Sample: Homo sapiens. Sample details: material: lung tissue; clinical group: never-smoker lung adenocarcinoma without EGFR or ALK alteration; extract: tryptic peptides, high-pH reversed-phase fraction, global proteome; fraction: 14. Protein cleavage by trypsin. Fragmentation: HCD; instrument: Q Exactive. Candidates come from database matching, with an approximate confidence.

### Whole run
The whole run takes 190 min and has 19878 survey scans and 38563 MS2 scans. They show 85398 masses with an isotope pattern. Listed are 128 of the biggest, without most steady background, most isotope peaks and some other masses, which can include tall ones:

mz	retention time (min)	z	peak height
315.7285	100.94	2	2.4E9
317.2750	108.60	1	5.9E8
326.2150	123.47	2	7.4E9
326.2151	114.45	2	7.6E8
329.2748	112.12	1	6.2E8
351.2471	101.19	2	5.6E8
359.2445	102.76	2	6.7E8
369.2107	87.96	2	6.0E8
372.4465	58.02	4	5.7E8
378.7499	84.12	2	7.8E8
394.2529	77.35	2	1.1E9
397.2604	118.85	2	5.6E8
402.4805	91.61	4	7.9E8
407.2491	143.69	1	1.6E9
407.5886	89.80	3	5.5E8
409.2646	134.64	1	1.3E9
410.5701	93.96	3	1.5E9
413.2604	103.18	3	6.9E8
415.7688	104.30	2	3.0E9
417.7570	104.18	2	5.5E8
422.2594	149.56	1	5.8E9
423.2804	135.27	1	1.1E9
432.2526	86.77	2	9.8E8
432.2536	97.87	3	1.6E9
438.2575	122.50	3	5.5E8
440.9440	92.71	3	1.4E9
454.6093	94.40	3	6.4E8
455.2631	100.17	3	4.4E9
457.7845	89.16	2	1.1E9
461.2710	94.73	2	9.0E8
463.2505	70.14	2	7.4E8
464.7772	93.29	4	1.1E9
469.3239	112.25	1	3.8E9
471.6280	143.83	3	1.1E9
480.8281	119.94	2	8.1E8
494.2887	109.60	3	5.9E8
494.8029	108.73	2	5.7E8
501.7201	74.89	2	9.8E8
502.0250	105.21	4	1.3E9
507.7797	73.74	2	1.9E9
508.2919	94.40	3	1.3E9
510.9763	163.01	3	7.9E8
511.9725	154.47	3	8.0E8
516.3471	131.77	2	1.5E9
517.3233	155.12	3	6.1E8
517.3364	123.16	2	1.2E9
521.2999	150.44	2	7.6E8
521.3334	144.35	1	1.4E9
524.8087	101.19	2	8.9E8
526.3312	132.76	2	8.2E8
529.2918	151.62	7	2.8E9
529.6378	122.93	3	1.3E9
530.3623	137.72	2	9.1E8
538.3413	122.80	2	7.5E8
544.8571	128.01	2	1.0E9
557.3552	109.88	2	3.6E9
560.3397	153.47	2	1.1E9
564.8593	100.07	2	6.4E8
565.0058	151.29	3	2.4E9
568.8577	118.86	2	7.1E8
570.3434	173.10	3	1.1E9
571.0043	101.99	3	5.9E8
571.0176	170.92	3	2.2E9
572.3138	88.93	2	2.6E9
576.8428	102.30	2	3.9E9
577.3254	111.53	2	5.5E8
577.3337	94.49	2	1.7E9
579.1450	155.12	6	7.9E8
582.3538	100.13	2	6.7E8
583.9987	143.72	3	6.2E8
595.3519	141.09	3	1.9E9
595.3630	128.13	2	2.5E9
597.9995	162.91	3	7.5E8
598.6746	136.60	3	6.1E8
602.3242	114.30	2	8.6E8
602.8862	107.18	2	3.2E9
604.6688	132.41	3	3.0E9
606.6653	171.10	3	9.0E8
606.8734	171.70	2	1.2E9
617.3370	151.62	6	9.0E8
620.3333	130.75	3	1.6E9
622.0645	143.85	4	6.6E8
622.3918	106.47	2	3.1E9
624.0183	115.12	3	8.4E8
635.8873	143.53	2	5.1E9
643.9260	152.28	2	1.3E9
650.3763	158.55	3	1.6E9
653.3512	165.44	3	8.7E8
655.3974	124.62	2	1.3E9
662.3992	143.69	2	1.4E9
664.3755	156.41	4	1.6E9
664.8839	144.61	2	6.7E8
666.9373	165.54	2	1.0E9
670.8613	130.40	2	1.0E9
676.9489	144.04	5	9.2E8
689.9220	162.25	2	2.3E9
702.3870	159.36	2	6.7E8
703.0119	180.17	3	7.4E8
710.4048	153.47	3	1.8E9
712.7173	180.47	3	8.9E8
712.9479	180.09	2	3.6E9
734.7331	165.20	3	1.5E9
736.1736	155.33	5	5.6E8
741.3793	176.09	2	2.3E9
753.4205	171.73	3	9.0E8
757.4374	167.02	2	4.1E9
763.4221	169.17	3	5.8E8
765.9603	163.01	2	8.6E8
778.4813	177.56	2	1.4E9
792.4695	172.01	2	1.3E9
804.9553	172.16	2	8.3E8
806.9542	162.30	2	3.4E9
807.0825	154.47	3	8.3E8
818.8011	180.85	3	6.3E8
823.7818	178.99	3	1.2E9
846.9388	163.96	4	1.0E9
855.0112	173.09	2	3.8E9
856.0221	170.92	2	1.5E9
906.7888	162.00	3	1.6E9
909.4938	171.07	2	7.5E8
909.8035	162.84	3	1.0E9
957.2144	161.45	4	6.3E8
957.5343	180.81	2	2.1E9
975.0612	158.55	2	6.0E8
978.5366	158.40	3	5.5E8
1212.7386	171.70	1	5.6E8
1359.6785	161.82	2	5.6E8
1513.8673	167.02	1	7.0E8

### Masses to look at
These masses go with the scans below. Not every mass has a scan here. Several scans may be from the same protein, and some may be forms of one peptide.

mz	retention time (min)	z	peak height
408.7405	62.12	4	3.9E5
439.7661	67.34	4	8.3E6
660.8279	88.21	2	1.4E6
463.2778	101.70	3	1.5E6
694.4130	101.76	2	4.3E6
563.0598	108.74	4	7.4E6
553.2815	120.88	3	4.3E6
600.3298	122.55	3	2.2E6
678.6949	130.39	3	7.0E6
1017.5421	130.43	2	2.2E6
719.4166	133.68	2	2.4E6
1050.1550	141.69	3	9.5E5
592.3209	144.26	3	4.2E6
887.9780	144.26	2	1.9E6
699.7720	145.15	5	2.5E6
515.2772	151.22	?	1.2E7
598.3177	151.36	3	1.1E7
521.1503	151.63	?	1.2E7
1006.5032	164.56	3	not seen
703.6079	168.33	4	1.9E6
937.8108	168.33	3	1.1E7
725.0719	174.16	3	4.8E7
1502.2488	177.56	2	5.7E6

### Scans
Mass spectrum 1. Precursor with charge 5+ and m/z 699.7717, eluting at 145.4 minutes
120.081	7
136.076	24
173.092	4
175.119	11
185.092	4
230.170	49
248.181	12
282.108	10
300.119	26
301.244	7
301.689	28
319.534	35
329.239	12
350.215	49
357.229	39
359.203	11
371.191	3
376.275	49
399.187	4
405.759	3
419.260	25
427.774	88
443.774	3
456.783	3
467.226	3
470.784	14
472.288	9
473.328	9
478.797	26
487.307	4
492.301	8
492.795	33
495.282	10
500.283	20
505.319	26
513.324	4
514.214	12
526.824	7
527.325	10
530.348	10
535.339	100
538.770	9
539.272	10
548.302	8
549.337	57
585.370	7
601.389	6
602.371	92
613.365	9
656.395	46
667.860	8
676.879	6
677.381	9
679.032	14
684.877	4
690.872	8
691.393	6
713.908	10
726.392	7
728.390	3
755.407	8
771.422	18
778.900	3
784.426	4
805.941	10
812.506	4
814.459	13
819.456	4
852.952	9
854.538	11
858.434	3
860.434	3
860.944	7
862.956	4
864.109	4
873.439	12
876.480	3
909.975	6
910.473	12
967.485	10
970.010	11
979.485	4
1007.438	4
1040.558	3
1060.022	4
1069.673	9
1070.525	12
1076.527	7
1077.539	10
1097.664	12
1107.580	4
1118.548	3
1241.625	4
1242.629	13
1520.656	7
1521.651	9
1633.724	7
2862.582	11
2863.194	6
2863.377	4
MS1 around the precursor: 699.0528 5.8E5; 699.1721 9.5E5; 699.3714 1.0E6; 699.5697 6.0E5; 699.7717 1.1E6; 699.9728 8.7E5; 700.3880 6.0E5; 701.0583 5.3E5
Suggested sequence: [+229.1629]-GRPITM[+15.9949]FIPSDVDNYDDIRTELPPEK[+229.1629] isolated at M+2
Probability: 0.85
Protein: Echinoderm microtubule-associated protein-like 4 (EML4, Q9HC35)
Fragment ions:
| m/z | ion |
|---|---|
| 120.081 | immonium F |
| 136.076 | immonium Y |
| 230.170 | intact tag |
| 282.108 | PSD-H2O internal |
| 300.119 | PSD internal |
| 301.689 | y3++ |
| 350.215 | y4++ |
| 376.275 | y1 |
| 399.187 | PSDV internal |
| 487.307 | y2-H2O |
| 500.283 | IRTE internal |
| 505.319 | y2 |
| 514.214 | PSDVD internal |
| 602.371 | y3 |
| 656.395 | y9++ |
| 713.908 | y10++ |
| 771.422 | y11++ |
| 812.506 | y5 |
| 852.952 | y12++ |
| 909.975 | y13++ |
| 910.473 | y13++ 13C |
| 967.485 | y14++ |
| 1097.664 | b8-CH4SO |

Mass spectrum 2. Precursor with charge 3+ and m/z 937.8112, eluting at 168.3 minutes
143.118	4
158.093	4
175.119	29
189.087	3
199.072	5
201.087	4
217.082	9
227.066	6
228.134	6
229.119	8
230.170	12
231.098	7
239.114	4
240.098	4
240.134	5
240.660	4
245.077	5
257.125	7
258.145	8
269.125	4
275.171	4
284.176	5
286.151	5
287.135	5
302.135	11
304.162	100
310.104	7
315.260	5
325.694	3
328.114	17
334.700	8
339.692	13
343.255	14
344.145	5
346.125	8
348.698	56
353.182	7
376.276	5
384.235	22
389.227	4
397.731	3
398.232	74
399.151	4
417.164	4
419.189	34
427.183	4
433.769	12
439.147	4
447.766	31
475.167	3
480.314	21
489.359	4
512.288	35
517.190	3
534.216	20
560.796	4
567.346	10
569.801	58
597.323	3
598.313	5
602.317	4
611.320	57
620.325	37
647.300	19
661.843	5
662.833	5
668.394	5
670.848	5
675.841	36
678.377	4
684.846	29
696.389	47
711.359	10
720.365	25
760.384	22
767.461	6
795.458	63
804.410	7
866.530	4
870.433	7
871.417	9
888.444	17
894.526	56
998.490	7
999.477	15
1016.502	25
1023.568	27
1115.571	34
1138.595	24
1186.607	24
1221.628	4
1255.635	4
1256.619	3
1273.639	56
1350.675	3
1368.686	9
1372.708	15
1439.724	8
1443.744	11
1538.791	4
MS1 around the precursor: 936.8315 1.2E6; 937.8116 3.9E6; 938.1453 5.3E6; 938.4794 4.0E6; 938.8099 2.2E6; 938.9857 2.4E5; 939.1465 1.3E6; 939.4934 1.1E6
Suggested sequence: [+229.1629]-IHSEVVEDTEAVSAVQQLLDDER
Probability: 0.99
Protein: Serine dehydratase-like (SDSL, Q96GA7)
Fragment ions:
| m/z | ion |
|---|---|
| 158.093 | y1-NH3 |
| 175.119 | y1 |
| 189.087 | SE-CO internal |
| 199.072 | SE-H2O internal |
| 201.087 | EA internal |
| 217.082 | SE internal |
| 227.066 | ED-H2O internal |
| 228.134 | VQ internal |
| 229.119 | EV internal |
| 230.170 | intact tag |
| 231.098 | TE internal |
| 240.134 | AVS-H2O internal |
| 240.660 | b2++ |
| 245.077 | ED internal |
| 257.125 | QQ internal |
| 258.145 | AVS internal |
| 275.171 | b3-H2O++ |
| 284.176 | b3++ |
| 286.151 | y2-H2O |
| 287.135 | y2-NH3 |
| 302.135 | TEA internal |
| 304.162 | y2 |
| 315.260 | a1 |
| 328.114 | EDT-H2O internal |
| 339.692 | b4-H2O++ |
| 343.255 | b1 |
| 344.145 | VED internal |
| 346.125 | EDT internal |
| 348.698 | b4++ |
| 389.227 | b5-H2O++ |
| 398.232 | b5++ |
| 417.164 | DTEA internal |
| 419.189 | y3 |
| 447.766 | b6++ |
| 475.167 | EDTE internal |
| 480.314 | b2 |
| 512.288 | b7++ |
| 517.190 | y4-NH3 |
| 534.216 | y4 |
| 560.796 | b8-H2O++ |
| 567.346 | b3 |
| 569.801 | b8++ |
| 611.320 | b9-H2O++ |
| 620.325 | b9++ |
| 647.300 | y5 |
| 668.394 | a4 |
| 675.841 | b10-H2O++ |
| 678.377 | b4-H2O |
| 684.846 | b10++ |
| 696.389 | b4 |
| 711.359 | b11-H2O++ |
| 720.365 | b11++ |
| 760.384 | y6 |
| 767.461 | a5 |
| 795.458 | b5 |
| 804.410 | b13-H2O++ |
| 866.530 | a6 |
| 870.433 | y7-H2O |
| 871.417 | y7-NH3 |
| 888.444 | y7 |
| 894.526 | b6 |
| 998.490 | y8-H2O |
| 999.477 | y8-NH3 |
| 1016.502 | y8 |
| 1023.568 | b7 |
| 1115.571 | y9 |
| 1138.595 | b8 |
| 1186.607 | y10 |
| 1221.628 | b9-H2O |
| 1255.635 | y11-H2O |
| 1256.619 | y11-NH3 |
| 1273.639 | y11 |
| 1350.675 | b10-H2O |
| 1368.686 | b10 |
| 1372.708 | y12 |
| 1439.724 | b11 |
| 1443.744 | y13 |
| 1538.791 | b12 |

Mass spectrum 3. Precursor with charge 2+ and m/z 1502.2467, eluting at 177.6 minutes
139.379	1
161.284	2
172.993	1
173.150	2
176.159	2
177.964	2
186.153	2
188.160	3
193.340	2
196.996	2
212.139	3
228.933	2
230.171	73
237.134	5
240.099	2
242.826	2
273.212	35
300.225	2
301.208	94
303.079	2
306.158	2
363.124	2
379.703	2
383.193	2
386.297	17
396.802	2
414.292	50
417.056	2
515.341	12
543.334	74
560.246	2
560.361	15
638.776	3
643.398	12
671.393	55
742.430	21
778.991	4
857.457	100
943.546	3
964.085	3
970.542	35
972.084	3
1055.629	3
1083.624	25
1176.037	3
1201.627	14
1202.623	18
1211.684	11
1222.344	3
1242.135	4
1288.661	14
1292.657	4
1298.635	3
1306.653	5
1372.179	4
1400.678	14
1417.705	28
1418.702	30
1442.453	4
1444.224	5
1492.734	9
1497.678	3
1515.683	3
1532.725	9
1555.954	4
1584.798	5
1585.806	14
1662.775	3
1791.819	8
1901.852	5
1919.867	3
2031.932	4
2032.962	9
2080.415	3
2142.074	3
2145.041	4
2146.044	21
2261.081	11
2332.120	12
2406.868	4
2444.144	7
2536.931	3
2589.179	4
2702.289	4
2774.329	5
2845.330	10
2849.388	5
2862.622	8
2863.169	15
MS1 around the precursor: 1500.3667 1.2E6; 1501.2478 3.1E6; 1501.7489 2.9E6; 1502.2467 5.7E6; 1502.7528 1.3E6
Suggested sequence: [+229.1629]-AIEQADLLQ[+0.9840]EEDESPRSVLEEMGLA isolated at M+1
Probability: 0.85
Protein: AP-1 complex subunit sigma-1A (AP1S1, P61966)
Fragment ions:
| m/z | ion |
|---|---|
| 230.171 | intact tag |
| 273.212 | a1 |
| 301.208 | b1 |
| 386.297 | a2 |
| 414.292 | b2 |
| 515.341 | a3 |
| 543.334 | b3 |
| 643.398 | a4 |
| 671.393 | b4 |
| 742.430 | b5 |
| 857.457 | b6 |
| 970.542 | b7 |
| 1055.629 | a8 |
| 1083.624 | b8 |
| 1201.627 | y11 |
| 1202.623 | y11 13C |
| 1242.135 | b20++ |
| 1288.661 | y12 |
| 1306.653 | b21++ |
| 1372.179 | b22++ |
| 1400.678 | b23++ |
| 1417.705 | y13 |
| 1418.702 | y13 13C |
| 1492.734 | prec-H2O++ |
| 1515.683 | y14-NH3 |
| 1532.725 | y14 |
| 1585.806 | b12 |
| 1901.852 | y17-H2O |
| 1919.867 | y17 |
| 2032.962 | y18 |
| 2142.074 | b17 |
| 2146.044 | y19 |
| 2261.081 | y20 |
| 2332.120 | y21 |
| 2589.179 | y23 |
| 2702.289 | y24 |

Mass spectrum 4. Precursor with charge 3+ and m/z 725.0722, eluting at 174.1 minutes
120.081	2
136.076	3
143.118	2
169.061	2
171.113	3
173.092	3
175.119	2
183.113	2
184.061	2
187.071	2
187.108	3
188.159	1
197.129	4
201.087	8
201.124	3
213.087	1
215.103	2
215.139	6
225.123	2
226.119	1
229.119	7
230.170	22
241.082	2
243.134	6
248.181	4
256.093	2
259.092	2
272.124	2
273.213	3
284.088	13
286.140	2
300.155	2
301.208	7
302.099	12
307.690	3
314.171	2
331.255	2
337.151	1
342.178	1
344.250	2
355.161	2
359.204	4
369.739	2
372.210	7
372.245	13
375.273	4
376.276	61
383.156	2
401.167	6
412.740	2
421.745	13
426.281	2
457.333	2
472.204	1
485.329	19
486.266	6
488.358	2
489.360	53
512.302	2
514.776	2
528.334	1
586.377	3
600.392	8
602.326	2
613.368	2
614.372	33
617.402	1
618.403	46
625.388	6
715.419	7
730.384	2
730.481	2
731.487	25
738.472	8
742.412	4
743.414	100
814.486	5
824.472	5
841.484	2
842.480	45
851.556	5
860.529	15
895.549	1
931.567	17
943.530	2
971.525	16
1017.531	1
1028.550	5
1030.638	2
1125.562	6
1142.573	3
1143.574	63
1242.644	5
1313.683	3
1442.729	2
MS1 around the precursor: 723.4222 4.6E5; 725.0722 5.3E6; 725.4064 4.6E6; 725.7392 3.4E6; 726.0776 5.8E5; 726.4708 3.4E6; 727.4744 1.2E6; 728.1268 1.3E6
Suggested sequence: [+229.1629]-AALEEVEGDVAELELK[+229.1629]
Probability: 0.99
Protein: Arf-GAP with coiled-coil, ANK repeat and PH domain-containing protein 2 (ACAP2, Q15057)
Fragment ions:
| m/z | ion |
|---|---|
| 143.118 | VA-CO internal |
| 169.061 | EG-H2O internal |
| 171.113 | VA internal |
| 173.092 | AE-CO internal |
| 187.071 | EG internal |
| 187.108 | DV-CO internal |
| 201.087 | AE internal |
| 201.124 | EV-CO internal |
| 215.103 | DV internal |
| 215.139 | LE-CO internal |
| 225.123 | LE-H2O internal |
| 229.119 | EV internal |
| 230.170 | intact tag |
| 241.082 | EE-H2O internal |
| 243.134 | LE internal |
| 259.092 | EE internal |
| 272.124 | GDV internal |
| 273.213 | a1 |
| 284.088 | EGD-H2O internal |
| 286.140 | VEG internal |
| 300.155 | VAE internal |
| 301.208 | b1 |
| 302.099 | EGD internal |
| 314.171 | ALE internal |
| 344.250 | a2 |
| 372.245 | b2 |
| 376.276 | y1 |
| 401.167 | VEGD internal |
| 457.333 | a3 |
| 485.329 | b3 |
| 489.360 | y2 |
| 586.377 | a4 |
| 600.392 | y3-H2O |
| 614.372 | b4 |
| 618.403 | y3 |
| 715.419 | a5 |
| 731.487 | y4 |
| 743.414 | b5 |
| 814.486 | a6 |
| 824.472 | b6-H2O |
| 842.480 | b6 |
| 860.529 | y5 |
| 931.567 | y6 |
| 943.530 | a7 |
| 971.525 | b7 |
| 1028.550 | b8 |
| 1030.638 | y7 |
| 1125.562 | b9-H2O |
| 1143.574 | b9 |
| 1242.644 | b10 |
| 1313.683 | b11 |
| 1442.729 | b12 |

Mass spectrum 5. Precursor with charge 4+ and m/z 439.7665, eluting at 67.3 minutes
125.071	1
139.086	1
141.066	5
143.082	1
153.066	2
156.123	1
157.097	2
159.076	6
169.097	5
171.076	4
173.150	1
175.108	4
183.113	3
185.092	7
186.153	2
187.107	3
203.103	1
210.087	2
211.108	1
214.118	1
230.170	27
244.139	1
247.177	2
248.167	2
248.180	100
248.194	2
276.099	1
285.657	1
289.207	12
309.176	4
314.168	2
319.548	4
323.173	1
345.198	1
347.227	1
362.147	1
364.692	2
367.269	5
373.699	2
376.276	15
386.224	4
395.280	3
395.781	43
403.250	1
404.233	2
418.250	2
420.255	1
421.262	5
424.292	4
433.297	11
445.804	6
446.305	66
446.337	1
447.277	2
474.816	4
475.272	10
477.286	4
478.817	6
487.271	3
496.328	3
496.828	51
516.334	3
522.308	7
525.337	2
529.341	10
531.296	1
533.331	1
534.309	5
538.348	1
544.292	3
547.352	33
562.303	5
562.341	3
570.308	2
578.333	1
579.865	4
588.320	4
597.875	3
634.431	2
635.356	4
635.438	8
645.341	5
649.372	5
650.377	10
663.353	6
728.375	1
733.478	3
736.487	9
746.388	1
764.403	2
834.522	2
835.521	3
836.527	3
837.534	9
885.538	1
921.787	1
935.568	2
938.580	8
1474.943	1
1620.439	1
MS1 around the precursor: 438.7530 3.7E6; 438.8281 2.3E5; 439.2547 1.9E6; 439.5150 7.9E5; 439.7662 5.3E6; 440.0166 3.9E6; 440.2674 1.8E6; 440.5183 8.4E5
Suggested sequence: [+229.1629]-GTSSTTTTGK[+229.1629]K[+229.1629]
Probability: 0.99
Protein: Plasminogen (PLG, P00747)
Fragment ions:
| m/z | ion |
|---|---|
| 230.170 | intact tag |
| 367.269 | y2++ |
| 376.276 | y1 |
| 395.781 | y3++ |
| 446.305 | y4++ |
| 447.277 | a3 |
| 475.272 | b3 |
| 496.828 | y5++ |
| 516.334 | TGK[+229.1629] internal |
| 534.309 | a4 |
| 538.348 | y6-H2O++ |
| 544.292 | b4-H2O |
| 547.352 | y6++ |
| 562.303 | b4 |
| 597.875 | y7++ |
| 635.356 | a5 |
| 645.341 | b5-H2O |
| 663.353 | b5 |
| 746.388 | b6-H2O |
| 764.403 | b6 |

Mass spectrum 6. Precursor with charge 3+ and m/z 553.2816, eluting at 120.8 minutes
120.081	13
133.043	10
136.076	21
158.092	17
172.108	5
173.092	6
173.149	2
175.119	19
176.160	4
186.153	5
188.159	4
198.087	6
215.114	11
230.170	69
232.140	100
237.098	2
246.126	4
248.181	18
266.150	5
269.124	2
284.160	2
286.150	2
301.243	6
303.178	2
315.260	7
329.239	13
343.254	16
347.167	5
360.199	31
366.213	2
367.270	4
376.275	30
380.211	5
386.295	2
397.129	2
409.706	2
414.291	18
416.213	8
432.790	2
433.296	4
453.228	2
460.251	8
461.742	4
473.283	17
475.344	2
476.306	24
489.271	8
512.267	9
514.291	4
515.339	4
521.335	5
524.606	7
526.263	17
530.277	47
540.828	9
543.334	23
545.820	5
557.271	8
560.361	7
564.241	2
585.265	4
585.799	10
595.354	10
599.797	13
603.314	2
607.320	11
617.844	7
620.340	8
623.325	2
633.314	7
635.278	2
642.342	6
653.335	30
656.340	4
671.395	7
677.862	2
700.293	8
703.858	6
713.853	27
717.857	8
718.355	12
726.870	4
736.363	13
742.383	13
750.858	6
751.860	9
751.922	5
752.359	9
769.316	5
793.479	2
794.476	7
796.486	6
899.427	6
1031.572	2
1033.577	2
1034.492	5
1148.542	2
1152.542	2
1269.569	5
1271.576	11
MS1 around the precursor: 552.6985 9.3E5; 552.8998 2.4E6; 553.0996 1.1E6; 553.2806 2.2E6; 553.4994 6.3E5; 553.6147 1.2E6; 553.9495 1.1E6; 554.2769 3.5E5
Suggested sequence: [+229.1629]-VC[+57.0215]NRYEFLN[+0.9840]GR
Probability: 0.99
Protein: Plasminogen (PLG, P00747)
Fragment ions:
| m/z | ion |
|---|---|
| 120.081 | immonium F |
| 133.043 | immonium C(cam) |
| 136.076 | immonium Y |
| 158.092 | y1-NH3 |
| 175.119 | y1 |
| 215.114 | y2-NH3 |
| 230.170 | intact tag |
| 232.140 | y2 |
| 301.243 | a1 |
| 329.239 | b1 |
| 347.167 | y3 |
| 380.211 | b4++ |
| 453.228 | b5-NH3++ |
| 460.251 | y4 |
| 461.742 | b5++ |
| 489.271 | b2 |
| 526.263 | b6++ |
| 599.797 | b7++ |
| 603.314 | b3 |
| 607.320 | y5 |
| 656.340 | b8++ |
| 713.853 | b9++ |
| 718.355 | y6-H2O |
| 736.363 | y6 |
| 742.383 | b4-NH3 |
| 899.427 | y7 |
| 1034.492 | b6-NH3 |
| 1152.542 | y9-NH3 |

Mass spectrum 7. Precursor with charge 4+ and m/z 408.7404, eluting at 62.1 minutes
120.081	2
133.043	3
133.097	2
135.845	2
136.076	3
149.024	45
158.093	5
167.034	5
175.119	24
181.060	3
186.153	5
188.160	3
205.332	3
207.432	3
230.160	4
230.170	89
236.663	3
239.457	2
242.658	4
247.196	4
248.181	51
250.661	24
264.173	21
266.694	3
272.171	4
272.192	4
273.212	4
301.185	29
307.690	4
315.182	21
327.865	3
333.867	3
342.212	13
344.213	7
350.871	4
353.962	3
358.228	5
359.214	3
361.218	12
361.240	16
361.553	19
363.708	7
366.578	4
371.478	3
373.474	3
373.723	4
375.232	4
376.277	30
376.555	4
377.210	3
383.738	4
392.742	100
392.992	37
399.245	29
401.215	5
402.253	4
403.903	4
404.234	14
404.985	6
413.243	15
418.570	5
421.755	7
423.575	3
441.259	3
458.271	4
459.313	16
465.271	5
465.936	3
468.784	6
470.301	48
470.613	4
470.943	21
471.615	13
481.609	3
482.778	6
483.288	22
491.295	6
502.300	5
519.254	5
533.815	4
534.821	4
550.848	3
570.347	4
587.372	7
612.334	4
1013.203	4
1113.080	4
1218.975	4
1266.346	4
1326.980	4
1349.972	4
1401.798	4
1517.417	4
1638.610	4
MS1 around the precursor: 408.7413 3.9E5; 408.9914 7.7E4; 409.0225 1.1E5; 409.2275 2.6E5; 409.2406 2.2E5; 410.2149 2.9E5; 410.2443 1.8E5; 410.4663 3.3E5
Suggested sequence: [+229.1629]-NREPVRQM[+15.9949]K[+229.1629]
Probability: 0.99
Protein: Syntaxin-binding protein 3 (STXBP3, O00186)
Fragment ions:
| m/z | ion |
|---|---|
| 230.170 | intact tag |
| 250.661 | b2++ |
| 315.182 | b3++ |
| 327.865 | b6+++ |
| 344.213 | b1 |
| 363.708 | b4++ |
| 376.277 | y1 |
| 392.742 | prec-CH4SO++++ |
| 392.992 | prec-CH4SO++++ 13C |
| 413.243 | b5++ |
| 459.313 | y2-CH4SO |
| 470.301 | y6-CH4SO++ |
| 482.778 | b6-NH3++ |
| 483.288 | b2-NH3 |
| 491.295 | b6++ |
| 502.300 | y6++ |
| 587.372 | y3-CH4SO |
| 612.334 | b3-NH3 |

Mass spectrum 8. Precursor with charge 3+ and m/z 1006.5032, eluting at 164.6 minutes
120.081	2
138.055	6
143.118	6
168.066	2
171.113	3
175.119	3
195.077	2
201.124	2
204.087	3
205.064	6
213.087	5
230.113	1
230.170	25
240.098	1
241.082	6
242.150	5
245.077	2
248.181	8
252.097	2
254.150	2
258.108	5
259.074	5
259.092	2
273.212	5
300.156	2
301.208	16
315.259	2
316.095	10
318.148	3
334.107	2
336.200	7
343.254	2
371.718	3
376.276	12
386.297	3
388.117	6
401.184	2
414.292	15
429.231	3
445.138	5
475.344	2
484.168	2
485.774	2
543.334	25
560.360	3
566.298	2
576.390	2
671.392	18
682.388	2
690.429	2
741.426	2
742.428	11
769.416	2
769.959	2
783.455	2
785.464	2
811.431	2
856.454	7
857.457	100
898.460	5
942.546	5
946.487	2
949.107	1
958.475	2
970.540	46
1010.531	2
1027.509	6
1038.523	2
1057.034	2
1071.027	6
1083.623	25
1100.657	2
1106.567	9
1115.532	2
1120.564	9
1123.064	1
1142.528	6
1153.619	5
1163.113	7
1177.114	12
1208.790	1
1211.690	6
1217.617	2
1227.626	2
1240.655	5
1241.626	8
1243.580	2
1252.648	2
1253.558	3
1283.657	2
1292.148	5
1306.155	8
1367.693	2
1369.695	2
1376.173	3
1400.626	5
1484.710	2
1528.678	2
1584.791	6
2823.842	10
Suggested sequence: [+229.1629]-AIEQADLLQEEDESPRSVLEEM[+15.9949]GLA
Probability: 0.99
Protein: AP-1 complex subunit sigma-1A (AP1S1, P61966)
Fragment ions:
| m/z | ion |
|---|---|
| 143.118 | GL-CO internal |
| 171.113 | GL internal |
| 205.064 | M[+15.9949]G internal |
| 230.113 | EQ-CO internal |
| 230.170 | intact tag |
| 240.098 | EQ-H2O internal |
| 241.082 | EE-H2O internal |
| 242.150 | y3-H2O |
| 245.077 | ED internal |
| 258.108 | EQ internal |
| 259.092 | EE internal |
| 273.212 | a1 |
| 300.156 | ADL internal |
| 301.208 | b1 |
| 316.095 | EM[+15.9949]G-H2O internal |
| 318.148 | M[+15.9949]GL internal |
| 334.107 | EM[+15.9949]G internal |
| 386.297 | a2 |
| 414.292 | b2 |
| 429.231 | SVLE internal |
| 543.334 | b3 |
| 671.392 | b4 |
| 682.388 | PRSVLE internal |
| 742.428 | b5 |
| 857.457 | b6 |
| 942.546 | a7 |
| 970.540 | b7 |
| 1027.509 | b16++ |
| 1071.027 | b17++ |
| 1083.623 | b8 |
| 1120.564 | y10 |
| 1153.619 | y11-CH4SO |
| 1177.114 | b19++ |
| 1211.690 | b9 |
| 1217.617 | y11 |
| 1240.655 | y12-CH4SO |
| 1241.626 | b20++ |
| 1306.155 | b21++ |
| 1369.695 | y13-CH4SO |
| 1584.791 | b12 |

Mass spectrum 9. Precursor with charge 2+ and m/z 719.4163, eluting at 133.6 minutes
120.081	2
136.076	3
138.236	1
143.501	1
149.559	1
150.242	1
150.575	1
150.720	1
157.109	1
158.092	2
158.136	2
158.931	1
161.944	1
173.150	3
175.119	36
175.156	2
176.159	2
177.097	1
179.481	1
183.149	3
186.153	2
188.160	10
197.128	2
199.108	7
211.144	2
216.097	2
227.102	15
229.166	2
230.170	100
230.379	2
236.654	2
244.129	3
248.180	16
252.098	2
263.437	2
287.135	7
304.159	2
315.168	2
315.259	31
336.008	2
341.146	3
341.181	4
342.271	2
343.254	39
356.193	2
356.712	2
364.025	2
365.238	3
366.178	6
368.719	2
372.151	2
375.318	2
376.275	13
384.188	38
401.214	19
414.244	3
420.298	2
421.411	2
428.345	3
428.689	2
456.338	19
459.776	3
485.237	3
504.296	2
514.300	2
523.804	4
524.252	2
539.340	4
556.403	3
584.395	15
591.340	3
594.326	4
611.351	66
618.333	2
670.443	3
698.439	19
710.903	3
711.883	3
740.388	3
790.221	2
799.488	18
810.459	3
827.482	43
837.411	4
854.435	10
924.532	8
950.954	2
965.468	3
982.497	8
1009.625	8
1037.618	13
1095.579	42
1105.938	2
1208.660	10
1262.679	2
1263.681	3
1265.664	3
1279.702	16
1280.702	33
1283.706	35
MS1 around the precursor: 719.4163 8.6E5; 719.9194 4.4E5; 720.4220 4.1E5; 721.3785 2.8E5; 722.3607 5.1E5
Suggested sequence: [+229.1629]-ILQNEPLPER
Probability: 0.99
Protein: Double-stranded RNA-binding protein Staufen homolog 1 (STAU1, O95793)
Fragment ions:
| m/z | ion |
|---|---|
| 157.109 | y1-H2O |
| 158.092 | y1-NH3 |
| 175.119 | y1 |
| 183.149 | PL-CO internal |
| 199.108 | EP-CO internal |
| 211.144 | PL internal |
| 227.102 | EP internal |
| 230.170 | intact tag |
| 287.135 | y2-NH3 |
| 304.159 | y2 |
| 315.259 | a1 |
| 341.146 | NEP internal |
| 343.254 | b1 |
| 356.193 | LQN internal |
| 372.151 | QNE internal |
| 384.188 | y3-NH3 |
| 401.214 | y3 |
| 428.345 | a2 |
| 456.338 | b2 |
| 485.237 | LQNE internal |
| 514.300 | y4 |
| 556.403 | a3 |
| 584.395 | b3 |
| 594.326 | y5-NH3 |
| 611.351 | y5 |
| 670.443 | a4 |
| 698.439 | b4 |
| 710.903 | prec-NH3++ |
| 740.388 | y6 |
| 799.488 | a5 |
| 810.459 | b5-NH3 |
| 827.482 | b5 |
| 837.411 | y7-NH3 |
| 854.435 | y7 |
| 924.532 | b6 |
| 965.468 | y8-NH3 |
| 982.497 | y8 |
| 1009.625 | a7 |
| 1037.618 | b7 |
| 1095.579 | y9 |

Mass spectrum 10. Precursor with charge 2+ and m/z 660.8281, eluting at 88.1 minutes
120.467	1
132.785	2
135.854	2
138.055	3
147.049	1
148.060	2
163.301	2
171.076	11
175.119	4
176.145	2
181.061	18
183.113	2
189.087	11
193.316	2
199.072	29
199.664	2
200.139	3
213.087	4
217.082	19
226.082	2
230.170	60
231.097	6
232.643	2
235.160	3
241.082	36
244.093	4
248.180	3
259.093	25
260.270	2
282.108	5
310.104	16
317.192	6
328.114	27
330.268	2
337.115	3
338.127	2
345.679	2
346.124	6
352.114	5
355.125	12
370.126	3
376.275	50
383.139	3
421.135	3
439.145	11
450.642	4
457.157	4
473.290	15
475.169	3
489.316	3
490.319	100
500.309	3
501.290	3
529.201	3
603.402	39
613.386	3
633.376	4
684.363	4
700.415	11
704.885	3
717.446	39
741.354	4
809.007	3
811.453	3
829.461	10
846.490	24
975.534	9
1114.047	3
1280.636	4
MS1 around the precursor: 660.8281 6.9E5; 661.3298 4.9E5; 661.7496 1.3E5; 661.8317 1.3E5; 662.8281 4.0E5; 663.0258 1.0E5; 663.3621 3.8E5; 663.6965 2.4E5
Suggested sequence: ESEEENLNK[+229.1629]
Probability: 0.99
Protein: Double-stranded RNA-binding protein Staufen homolog 1 (STAU1, O95793)
Fragment ions:
| m/z | ion |
|---|---|
| 189.087 | a2 |
| 199.072 | b2-H2O |
| 217.082 | b2 |
| 226.082 | EN-H2O internal |
| 230.170 | intact tag |
| 231.097 | EE-CO internal |
| 241.082 | EE-H2O internal |
| 244.093 | EN internal |
| 259.093 | EE internal |
| 328.114 | b3-H2O |
| 346.124 | b3 |
| 376.275 | y1 |
| 457.157 | b4-H2O |
| 473.290 | y2-NH3 |
| 475.169 | b4 |
| 490.319 | y2 |
| 603.402 | y3 |
| 700.415 | y4-NH3 |
| 717.446 | y4 |
| 829.461 | y5-NH3 |
| 846.490 | y5 |
| 975.534 | y6 |

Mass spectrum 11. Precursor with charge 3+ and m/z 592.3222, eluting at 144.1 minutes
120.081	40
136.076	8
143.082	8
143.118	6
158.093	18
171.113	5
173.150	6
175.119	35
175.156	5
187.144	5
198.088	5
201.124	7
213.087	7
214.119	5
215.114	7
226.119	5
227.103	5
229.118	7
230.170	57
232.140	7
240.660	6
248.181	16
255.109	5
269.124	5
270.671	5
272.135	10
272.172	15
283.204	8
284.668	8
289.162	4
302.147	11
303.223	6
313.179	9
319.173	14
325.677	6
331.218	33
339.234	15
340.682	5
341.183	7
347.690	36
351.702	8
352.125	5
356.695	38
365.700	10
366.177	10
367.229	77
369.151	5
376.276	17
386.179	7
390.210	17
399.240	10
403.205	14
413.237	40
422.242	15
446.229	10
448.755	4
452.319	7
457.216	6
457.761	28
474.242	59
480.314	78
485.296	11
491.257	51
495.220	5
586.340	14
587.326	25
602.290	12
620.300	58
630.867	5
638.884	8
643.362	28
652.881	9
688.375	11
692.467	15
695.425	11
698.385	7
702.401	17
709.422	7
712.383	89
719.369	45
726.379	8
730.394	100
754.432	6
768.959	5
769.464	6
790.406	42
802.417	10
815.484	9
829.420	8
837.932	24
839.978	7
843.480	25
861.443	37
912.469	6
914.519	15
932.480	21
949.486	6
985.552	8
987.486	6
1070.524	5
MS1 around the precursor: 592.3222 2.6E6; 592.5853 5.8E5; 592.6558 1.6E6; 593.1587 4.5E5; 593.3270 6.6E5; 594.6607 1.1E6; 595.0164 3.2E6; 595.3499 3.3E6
Suggested sequence: [+229.1629]-TPGTGSLAAAVETASGR
Probability: 0.99
Protein: Chronophin (PDXP, Q96GD0)
Fragment ions:
| m/z | ion |
|---|---|
| 143.082 | AA internal |
| 143.118 | AV-CO internal |
| 158.093 | y1-NH3 |
| 171.113 | AV internal |
| 175.119 | y1 |
| 201.124 | SL internal |
| 214.119 | AAA internal |
| 215.114 | y2-NH3 |
| 229.118 | VE internal |
| 230.170 | intact tag |
| 232.140 | y2 |
| 302.147 | y3-NH3 |
| 303.223 | a1 |
| 319.173 | y3 |
| 331.218 | b1 |
| 390.210 | y4 |
| 485.296 | b3 |
| 491.257 | y5 |
| 586.340 | b4 |
| 602.290 | y6-H2O |
| 620.300 | y6 |
| 643.362 | b5 |
| 702.401 | a6 |
| 712.383 | b6-H2O |
| 719.369 | y7 |
| 730.394 | b6 |
| 790.406 | y8 |
| 815.484 | a7 |
| 843.480 | b7 |
| 861.443 | y9 |
| 914.519 | b8 |
| 932.480 | y10 |
| 985.552 | b9 |
Another precursor seems to contribute: [+229.1629]-HLLVPERETLFNTLANNR/4 at m/z 592.33, with y2 289.162, y3 403.205, y4 474.242, b2 480.314, y5 587.326, y6 688.375, b4 692.467, y7 802.417, y8 949.486

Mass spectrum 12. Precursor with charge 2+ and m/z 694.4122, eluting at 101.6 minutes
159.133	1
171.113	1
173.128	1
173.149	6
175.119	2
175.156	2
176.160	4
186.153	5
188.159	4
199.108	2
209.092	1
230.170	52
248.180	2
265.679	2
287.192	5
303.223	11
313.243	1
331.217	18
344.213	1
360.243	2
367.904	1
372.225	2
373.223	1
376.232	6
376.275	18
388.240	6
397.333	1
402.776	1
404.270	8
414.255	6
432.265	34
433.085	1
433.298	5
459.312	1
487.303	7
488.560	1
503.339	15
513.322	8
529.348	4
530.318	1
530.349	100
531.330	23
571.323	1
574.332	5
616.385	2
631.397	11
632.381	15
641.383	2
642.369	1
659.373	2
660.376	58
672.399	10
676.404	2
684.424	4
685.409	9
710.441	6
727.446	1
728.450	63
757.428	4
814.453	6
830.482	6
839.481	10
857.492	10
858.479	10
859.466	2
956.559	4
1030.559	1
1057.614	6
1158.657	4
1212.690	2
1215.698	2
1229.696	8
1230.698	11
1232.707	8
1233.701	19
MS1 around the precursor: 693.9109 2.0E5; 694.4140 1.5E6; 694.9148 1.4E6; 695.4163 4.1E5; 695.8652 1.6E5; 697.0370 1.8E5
Suggested sequence: [+229.1629]-TTVEPTPGK[+229.1629]
Probability: 0.99
Protein: Echinoderm microtubule-associated protein-like 4 (EML4, Q9HC35)
Fragment ions:
| m/z | ion |
|---|---|
| 171.113 | PT-CO internal |
| 199.108 | PT internal |
| 230.170 | intact tag |
| 303.223 | a1 |
| 331.217 | b1 |
| 376.275 | y1 |
| 404.270 | a2 |
| 414.255 | b2-H2O |
| 432.265 | b2 |
| 433.298 | y2 |
| 503.339 | a3 |
| 513.322 | b3-H2O |
| 530.349 | y3 |
| 531.330 | b3 |
| 631.397 | y4 |
| 632.381 | a4 |
| 642.369 | b4-H2O |
| 660.376 | b4 |
| 685.409 | prec-H2O++ |
| 710.441 | y5-H2O |
| 728.450 | y5 |
| 757.428 | b5 |
| 830.482 | a6 |
| 839.481 | y6-H2O |
| 857.492 | y6 |
| 858.479 | b6 |
| 956.559 | y7 |
| 1057.614 | y8 |

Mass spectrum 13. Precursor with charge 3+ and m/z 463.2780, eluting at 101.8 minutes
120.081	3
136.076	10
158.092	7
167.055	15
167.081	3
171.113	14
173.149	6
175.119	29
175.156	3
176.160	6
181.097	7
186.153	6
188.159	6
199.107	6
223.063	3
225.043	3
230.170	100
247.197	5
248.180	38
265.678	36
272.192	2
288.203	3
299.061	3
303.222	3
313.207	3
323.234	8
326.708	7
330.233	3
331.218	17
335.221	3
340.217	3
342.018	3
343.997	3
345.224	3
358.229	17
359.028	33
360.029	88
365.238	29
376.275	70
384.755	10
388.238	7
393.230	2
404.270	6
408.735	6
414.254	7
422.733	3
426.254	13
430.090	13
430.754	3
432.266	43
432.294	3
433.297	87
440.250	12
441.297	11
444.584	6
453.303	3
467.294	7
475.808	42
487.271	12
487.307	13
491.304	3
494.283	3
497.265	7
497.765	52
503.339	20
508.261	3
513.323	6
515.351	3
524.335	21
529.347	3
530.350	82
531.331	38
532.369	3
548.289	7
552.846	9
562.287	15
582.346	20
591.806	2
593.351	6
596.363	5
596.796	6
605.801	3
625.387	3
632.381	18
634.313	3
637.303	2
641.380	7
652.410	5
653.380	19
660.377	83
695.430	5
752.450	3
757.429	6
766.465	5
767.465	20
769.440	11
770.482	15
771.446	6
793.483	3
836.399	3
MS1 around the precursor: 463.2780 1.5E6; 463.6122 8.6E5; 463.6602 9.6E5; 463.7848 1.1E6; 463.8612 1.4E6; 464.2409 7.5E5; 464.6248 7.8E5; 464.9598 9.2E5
The same neutral mass as scan 12, in a different charge state and at about the same time. Shared peaks include scan 12's b1, b2, b3, b4, b5, y1, y2 and y3.
Suggested sequence: [+229.1629]-TTVEPTPGK[+229.1629]
Probability: 0.99
Protein: Echinoderm microtubule-associated protein-like 4 (EML4, Q9HC35)
Fragment ions:
| m/z | ion |
|---|---|
| 230.170 | intact tag |
| 265.678 | y3++ |
| 303.222 | a1 |
| 331.218 | b1 |
| 376.275 | y1 |
| 404.270 | a2 |
| 414.254 | b2-H2O |
| 432.266 | b2 |
| 433.297 | y2 |
| 503.339 | a3 |
| 513.323 | b3-H2O |
| 530.350 | y3 |
| 531.331 | b3 |
| 632.381 | a4 |
| 660.377 | b4 |
| 757.429 | b5 |

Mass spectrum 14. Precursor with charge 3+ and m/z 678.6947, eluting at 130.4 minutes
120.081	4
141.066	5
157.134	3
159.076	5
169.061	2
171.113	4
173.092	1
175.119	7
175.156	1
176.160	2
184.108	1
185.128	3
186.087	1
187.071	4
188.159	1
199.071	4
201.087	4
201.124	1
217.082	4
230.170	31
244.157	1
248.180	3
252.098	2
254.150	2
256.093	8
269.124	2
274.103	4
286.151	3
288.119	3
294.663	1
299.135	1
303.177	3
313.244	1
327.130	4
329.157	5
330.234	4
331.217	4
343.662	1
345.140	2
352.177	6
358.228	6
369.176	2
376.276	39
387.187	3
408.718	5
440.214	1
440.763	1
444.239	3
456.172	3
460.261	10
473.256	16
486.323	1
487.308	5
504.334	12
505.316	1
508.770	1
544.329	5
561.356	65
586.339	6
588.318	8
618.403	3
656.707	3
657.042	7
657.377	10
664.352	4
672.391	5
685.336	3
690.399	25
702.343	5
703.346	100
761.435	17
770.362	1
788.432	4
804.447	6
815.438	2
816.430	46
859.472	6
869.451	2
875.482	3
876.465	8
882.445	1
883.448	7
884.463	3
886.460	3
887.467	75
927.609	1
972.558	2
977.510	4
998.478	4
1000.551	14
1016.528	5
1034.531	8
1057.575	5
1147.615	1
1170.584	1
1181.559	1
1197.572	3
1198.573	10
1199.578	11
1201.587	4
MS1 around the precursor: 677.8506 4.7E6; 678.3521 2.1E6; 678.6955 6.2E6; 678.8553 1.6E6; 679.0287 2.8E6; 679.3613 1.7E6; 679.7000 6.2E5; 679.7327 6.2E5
Suggested sequence: [+229.1629]-TEQDLALGTDAEGQK[+229.1629]
Probability: 0.99
Protein: Syntaxin-binding protein 3 (STXBP3, O00186)
Fragment ions:
| m/z | ion |
|---|---|
| 141.066 | GT-H2O internal |
| 157.134 | LA-CO internal |
| 159.076 | GT internal |
| 171.113 | LG internal |
| 173.092 | AE-CO internal |
| 185.128 | LA internal |
| 186.087 | GQ internal |
| 187.071 | DA internal |
| 199.071 | TD-H2O internal |
| 201.087 | AE internal |
| 217.082 | TD internal |
| 230.170 | intact tag |
| 244.157 | y2-NH3++ |
| 256.093 | GTD-H2O internal |
| 274.103 | GTD internal |
| 288.119 | TDA internal |
| 331.217 | b1 |
| 345.140 | GTDA internal |
| 376.276 | y1 |
| 387.187 | LGTD internal |
| 460.261 | b2 |
| 486.323 | y2-H2O |
| 487.308 | y2-NH3 |
| 504.334 | y2 |
| 544.329 | y3-NH3 |
| 561.356 | y3 |
| 588.318 | b3 |
| 672.391 | y4-H2O |
| 685.336 | b4-H2O |
| 690.399 | y4 |
| 703.346 | b4 |
| 761.435 | y5 |
| 788.432 | a5 |
| 816.430 | b5 |
| 859.472 | a6 |
| 869.451 | b6-H2O |
| 876.465 | y6 |
| 887.467 | b6 |
| 972.558 | a7 |
| 977.510 | y7 |
| 1000.551 | b7 |
| 1016.528 | y8-H2O |
| 1034.531 | y8 |
| 1057.575 | b8 |
| 1147.615 | y9 |

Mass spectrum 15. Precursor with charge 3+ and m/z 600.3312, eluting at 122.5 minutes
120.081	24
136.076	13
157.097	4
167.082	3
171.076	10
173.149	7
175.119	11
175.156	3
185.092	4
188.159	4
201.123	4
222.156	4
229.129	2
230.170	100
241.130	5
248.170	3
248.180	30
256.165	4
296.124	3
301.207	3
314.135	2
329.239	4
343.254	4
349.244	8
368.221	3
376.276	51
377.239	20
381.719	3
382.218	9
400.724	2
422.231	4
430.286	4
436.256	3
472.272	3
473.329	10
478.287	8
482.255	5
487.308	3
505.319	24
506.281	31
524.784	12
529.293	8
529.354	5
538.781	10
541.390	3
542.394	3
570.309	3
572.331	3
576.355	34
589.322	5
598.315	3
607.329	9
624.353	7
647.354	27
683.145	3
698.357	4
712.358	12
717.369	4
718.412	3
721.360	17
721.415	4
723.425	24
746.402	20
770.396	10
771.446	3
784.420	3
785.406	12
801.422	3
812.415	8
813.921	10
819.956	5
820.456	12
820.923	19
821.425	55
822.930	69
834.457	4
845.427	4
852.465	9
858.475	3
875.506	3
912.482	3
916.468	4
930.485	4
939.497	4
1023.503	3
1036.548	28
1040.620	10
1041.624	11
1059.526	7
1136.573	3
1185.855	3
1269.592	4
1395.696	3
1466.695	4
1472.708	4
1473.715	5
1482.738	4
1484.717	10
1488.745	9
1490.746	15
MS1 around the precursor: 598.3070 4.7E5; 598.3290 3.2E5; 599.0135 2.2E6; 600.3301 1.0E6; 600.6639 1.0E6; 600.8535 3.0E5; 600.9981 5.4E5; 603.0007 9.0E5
Suggested sequence: [+229.1629]-FETRPSEFAEK[+229.1629]
Probability: 0.99
Protein: G protein-regulated inducer of neurite outgrowth 3 (GPRIN3, Q6ZVF9)
Fragment ions:
| m/z | ion |
|---|---|
| 120.081 | immonium F |
| 230.170 | intact tag |
| 296.124 | PSE-H2O internal |
| 314.135 | PSE internal |
| 349.244 | a1 |
| 376.276 | y1 |
| 377.239 | b1 |
| 382.218 | b4++ |
| 422.231 | b5-NH3++ |
| 478.287 | a2 |
| 487.308 | y2-H2O |
| 505.319 | y2 |
| 506.281 | b2 |
| 538.781 | b7++ |
| 576.355 | y3 |
| 589.322 | b3-H2O |
| 607.329 | b3 |
| 647.354 | y9++ |
| 712.358 | b10++ |
| 723.425 | y4 |
| 746.402 | b4-NH3 |
| 834.457 | y5-H2O |
| 852.465 | y5 |
| 930.485 | b6-NH3 |
| 939.497 | y6 |
| 1036.548 | y7 |
| 1059.526 | b7-NH3 |

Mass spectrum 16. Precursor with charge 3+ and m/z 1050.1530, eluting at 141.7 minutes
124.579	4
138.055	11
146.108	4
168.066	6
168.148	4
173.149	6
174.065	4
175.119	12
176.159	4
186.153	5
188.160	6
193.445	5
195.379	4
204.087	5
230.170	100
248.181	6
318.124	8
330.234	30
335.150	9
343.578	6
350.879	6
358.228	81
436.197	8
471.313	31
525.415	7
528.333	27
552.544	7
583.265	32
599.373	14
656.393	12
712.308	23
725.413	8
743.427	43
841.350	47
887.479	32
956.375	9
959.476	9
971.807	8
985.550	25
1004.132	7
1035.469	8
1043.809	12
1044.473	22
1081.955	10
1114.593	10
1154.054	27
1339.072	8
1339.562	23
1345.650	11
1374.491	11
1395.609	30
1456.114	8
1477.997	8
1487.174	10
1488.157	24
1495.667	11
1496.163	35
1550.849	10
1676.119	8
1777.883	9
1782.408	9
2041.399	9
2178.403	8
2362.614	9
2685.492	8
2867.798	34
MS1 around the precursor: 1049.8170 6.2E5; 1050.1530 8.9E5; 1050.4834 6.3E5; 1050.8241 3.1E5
Suggested sequence: [+229.1629]-QLGAGSIEEC[+57.0215]AAK[+229.1629]C[+57.0215]EEDEEFTC[+57.0215]R isolated at M+1
Probability: 0.99
Protein: Plasminogen (PLG, P00747)
Fragment ions:
| m/z | ion |
|---|---|
| 175.119 | y1 |
| 230.170 | intact tag |
| 318.124 | y2-NH3 |
| 330.234 | a1 |
| 335.150 | y2 |
| 358.228 | b1 |
| 436.197 | y3 |
| 471.313 | b2 |
| 528.333 | b3 |
| 583.265 | y4 |
| 599.373 | b4 |
| 656.393 | b5 |
| 712.308 | y5 |
| 725.413 | b6-H2O |
| 743.427 | b6 |
| 841.350 | y6 |
| 887.479 | b13++ |
| 956.375 | y7 |
| 985.550 | b8 |
| 1043.809 | prec-H2O+++ |
| 1081.955 | y15++ |
| 1114.593 | b9 |
| 1154.054 | b17++ |
| 1339.072 | y21++ |
| 1339.562 | y21++ 13C |
| 1345.650 | b11 |
| 1374.491 | y10 |
| 1395.609 | y22++ |
| 1487.174 | b22++ |

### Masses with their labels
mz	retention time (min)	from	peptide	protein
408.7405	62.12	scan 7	[+229.1629]-NREPVRQM[+15.9949]K[+229.1629]	STXBP3
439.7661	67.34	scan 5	[+229.1629]-GTSSTTTTGK[+229.1629]K[+229.1629]	PLG
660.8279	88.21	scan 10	ESEEENLNK[+229.1629]	STAU1
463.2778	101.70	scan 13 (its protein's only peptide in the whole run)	[+229.1629]-TTVEPTPGK[+229.1629]	EML4 (rests on one peptide)
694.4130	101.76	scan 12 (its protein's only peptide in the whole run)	[+229.1629]-TTVEPTPGK[+229.1629]	EML4 (rests on one peptide)
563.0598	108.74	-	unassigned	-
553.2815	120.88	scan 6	[+229.1629]-VC[+57.0215]NRYEFLN[+0.9840]GR	PLG
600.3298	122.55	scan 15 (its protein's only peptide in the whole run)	[+229.1629]-FETRPSEFAEK[+229.1629]	GPRIN3 (rests on one peptide)
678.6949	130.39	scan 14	[+229.1629]-TEQDLALGTDAEGQK[+229.1629]	STXBP3
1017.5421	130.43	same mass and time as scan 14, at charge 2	[+229.1629]-TEQDLALGTDAEGQK[+229.1629]	STXBP3
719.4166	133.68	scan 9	[+229.1629]-ILQNEPLPER	STAU1
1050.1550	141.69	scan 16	[+229.1629]-QLGAGSIEEC[+57.0215]AAK[+229.1629]C[+57.0215]EEDEEFTC[+57.0215]R isolated at M+1	PLG
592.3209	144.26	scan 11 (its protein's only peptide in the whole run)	[+229.1629]-TPGTGSLAAAVETASGR	PDXP (rests on one peptide)
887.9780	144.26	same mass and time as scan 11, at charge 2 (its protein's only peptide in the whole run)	[+229.1629]-TPGTGSLAAAVETASGR	PDXP (rests on one peptide)
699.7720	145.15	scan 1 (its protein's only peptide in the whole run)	[+229.1629]-GRPITM[+15.9949]FIPSDVDNYDDIRTELPPEK[+229.1629] isolated at M+2	EML4 (rests on one peptide)
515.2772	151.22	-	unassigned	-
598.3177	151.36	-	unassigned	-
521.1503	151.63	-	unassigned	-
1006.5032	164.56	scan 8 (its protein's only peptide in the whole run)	[+229.1629]-AIEQADLLQEEDESPRSVLEEM[+15.9949]GLA	AP1S1 (rests on one peptide)
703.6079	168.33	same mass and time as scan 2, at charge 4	[+229.1629]-IHSEVVEDTEAVSAVQQLLDDER	SDSL
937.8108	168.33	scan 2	[+229.1629]-IHSEVVEDTEAVSAVQQLLDDER	SDSL
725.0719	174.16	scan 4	[+229.1629]-AALEEVEGDVAELELK[+229.1629]	ACAP2
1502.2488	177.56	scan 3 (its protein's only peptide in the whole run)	[+229.1629]-AIEQADLLQ[+0.9840]EEDESPRSVLEEMGLA isolated at M+1	AP1S1 (rests on one peptide)

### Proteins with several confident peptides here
- Scans 1, 12 and 13: 2 peptides of Echinoderm microtubule-associated protein-like 4 (EML4, Q9HC35). These scans cover residues 233-258 and 485-493 of its 981 residues.
- Scans 5, 6 and 16: 3 peptides of Plasminogen (PLG, P00747). These scans cover residues 40-62, 387-397 and 728-738 of its 810 residues.
- Scans 7 and 14: 2 peptides of Syntaxin-binding protein 3 (STXBP3, O00186). These scans cover residues 68-76 and 368-382 of its 592 residues.
- Scans 9 and 10: 2 peptides of Double-stranded RNA-binding protein Staufen homolog 1 (STAU1, O95793). These scans cover residues 159-168 and 175-183 of its 577 residues.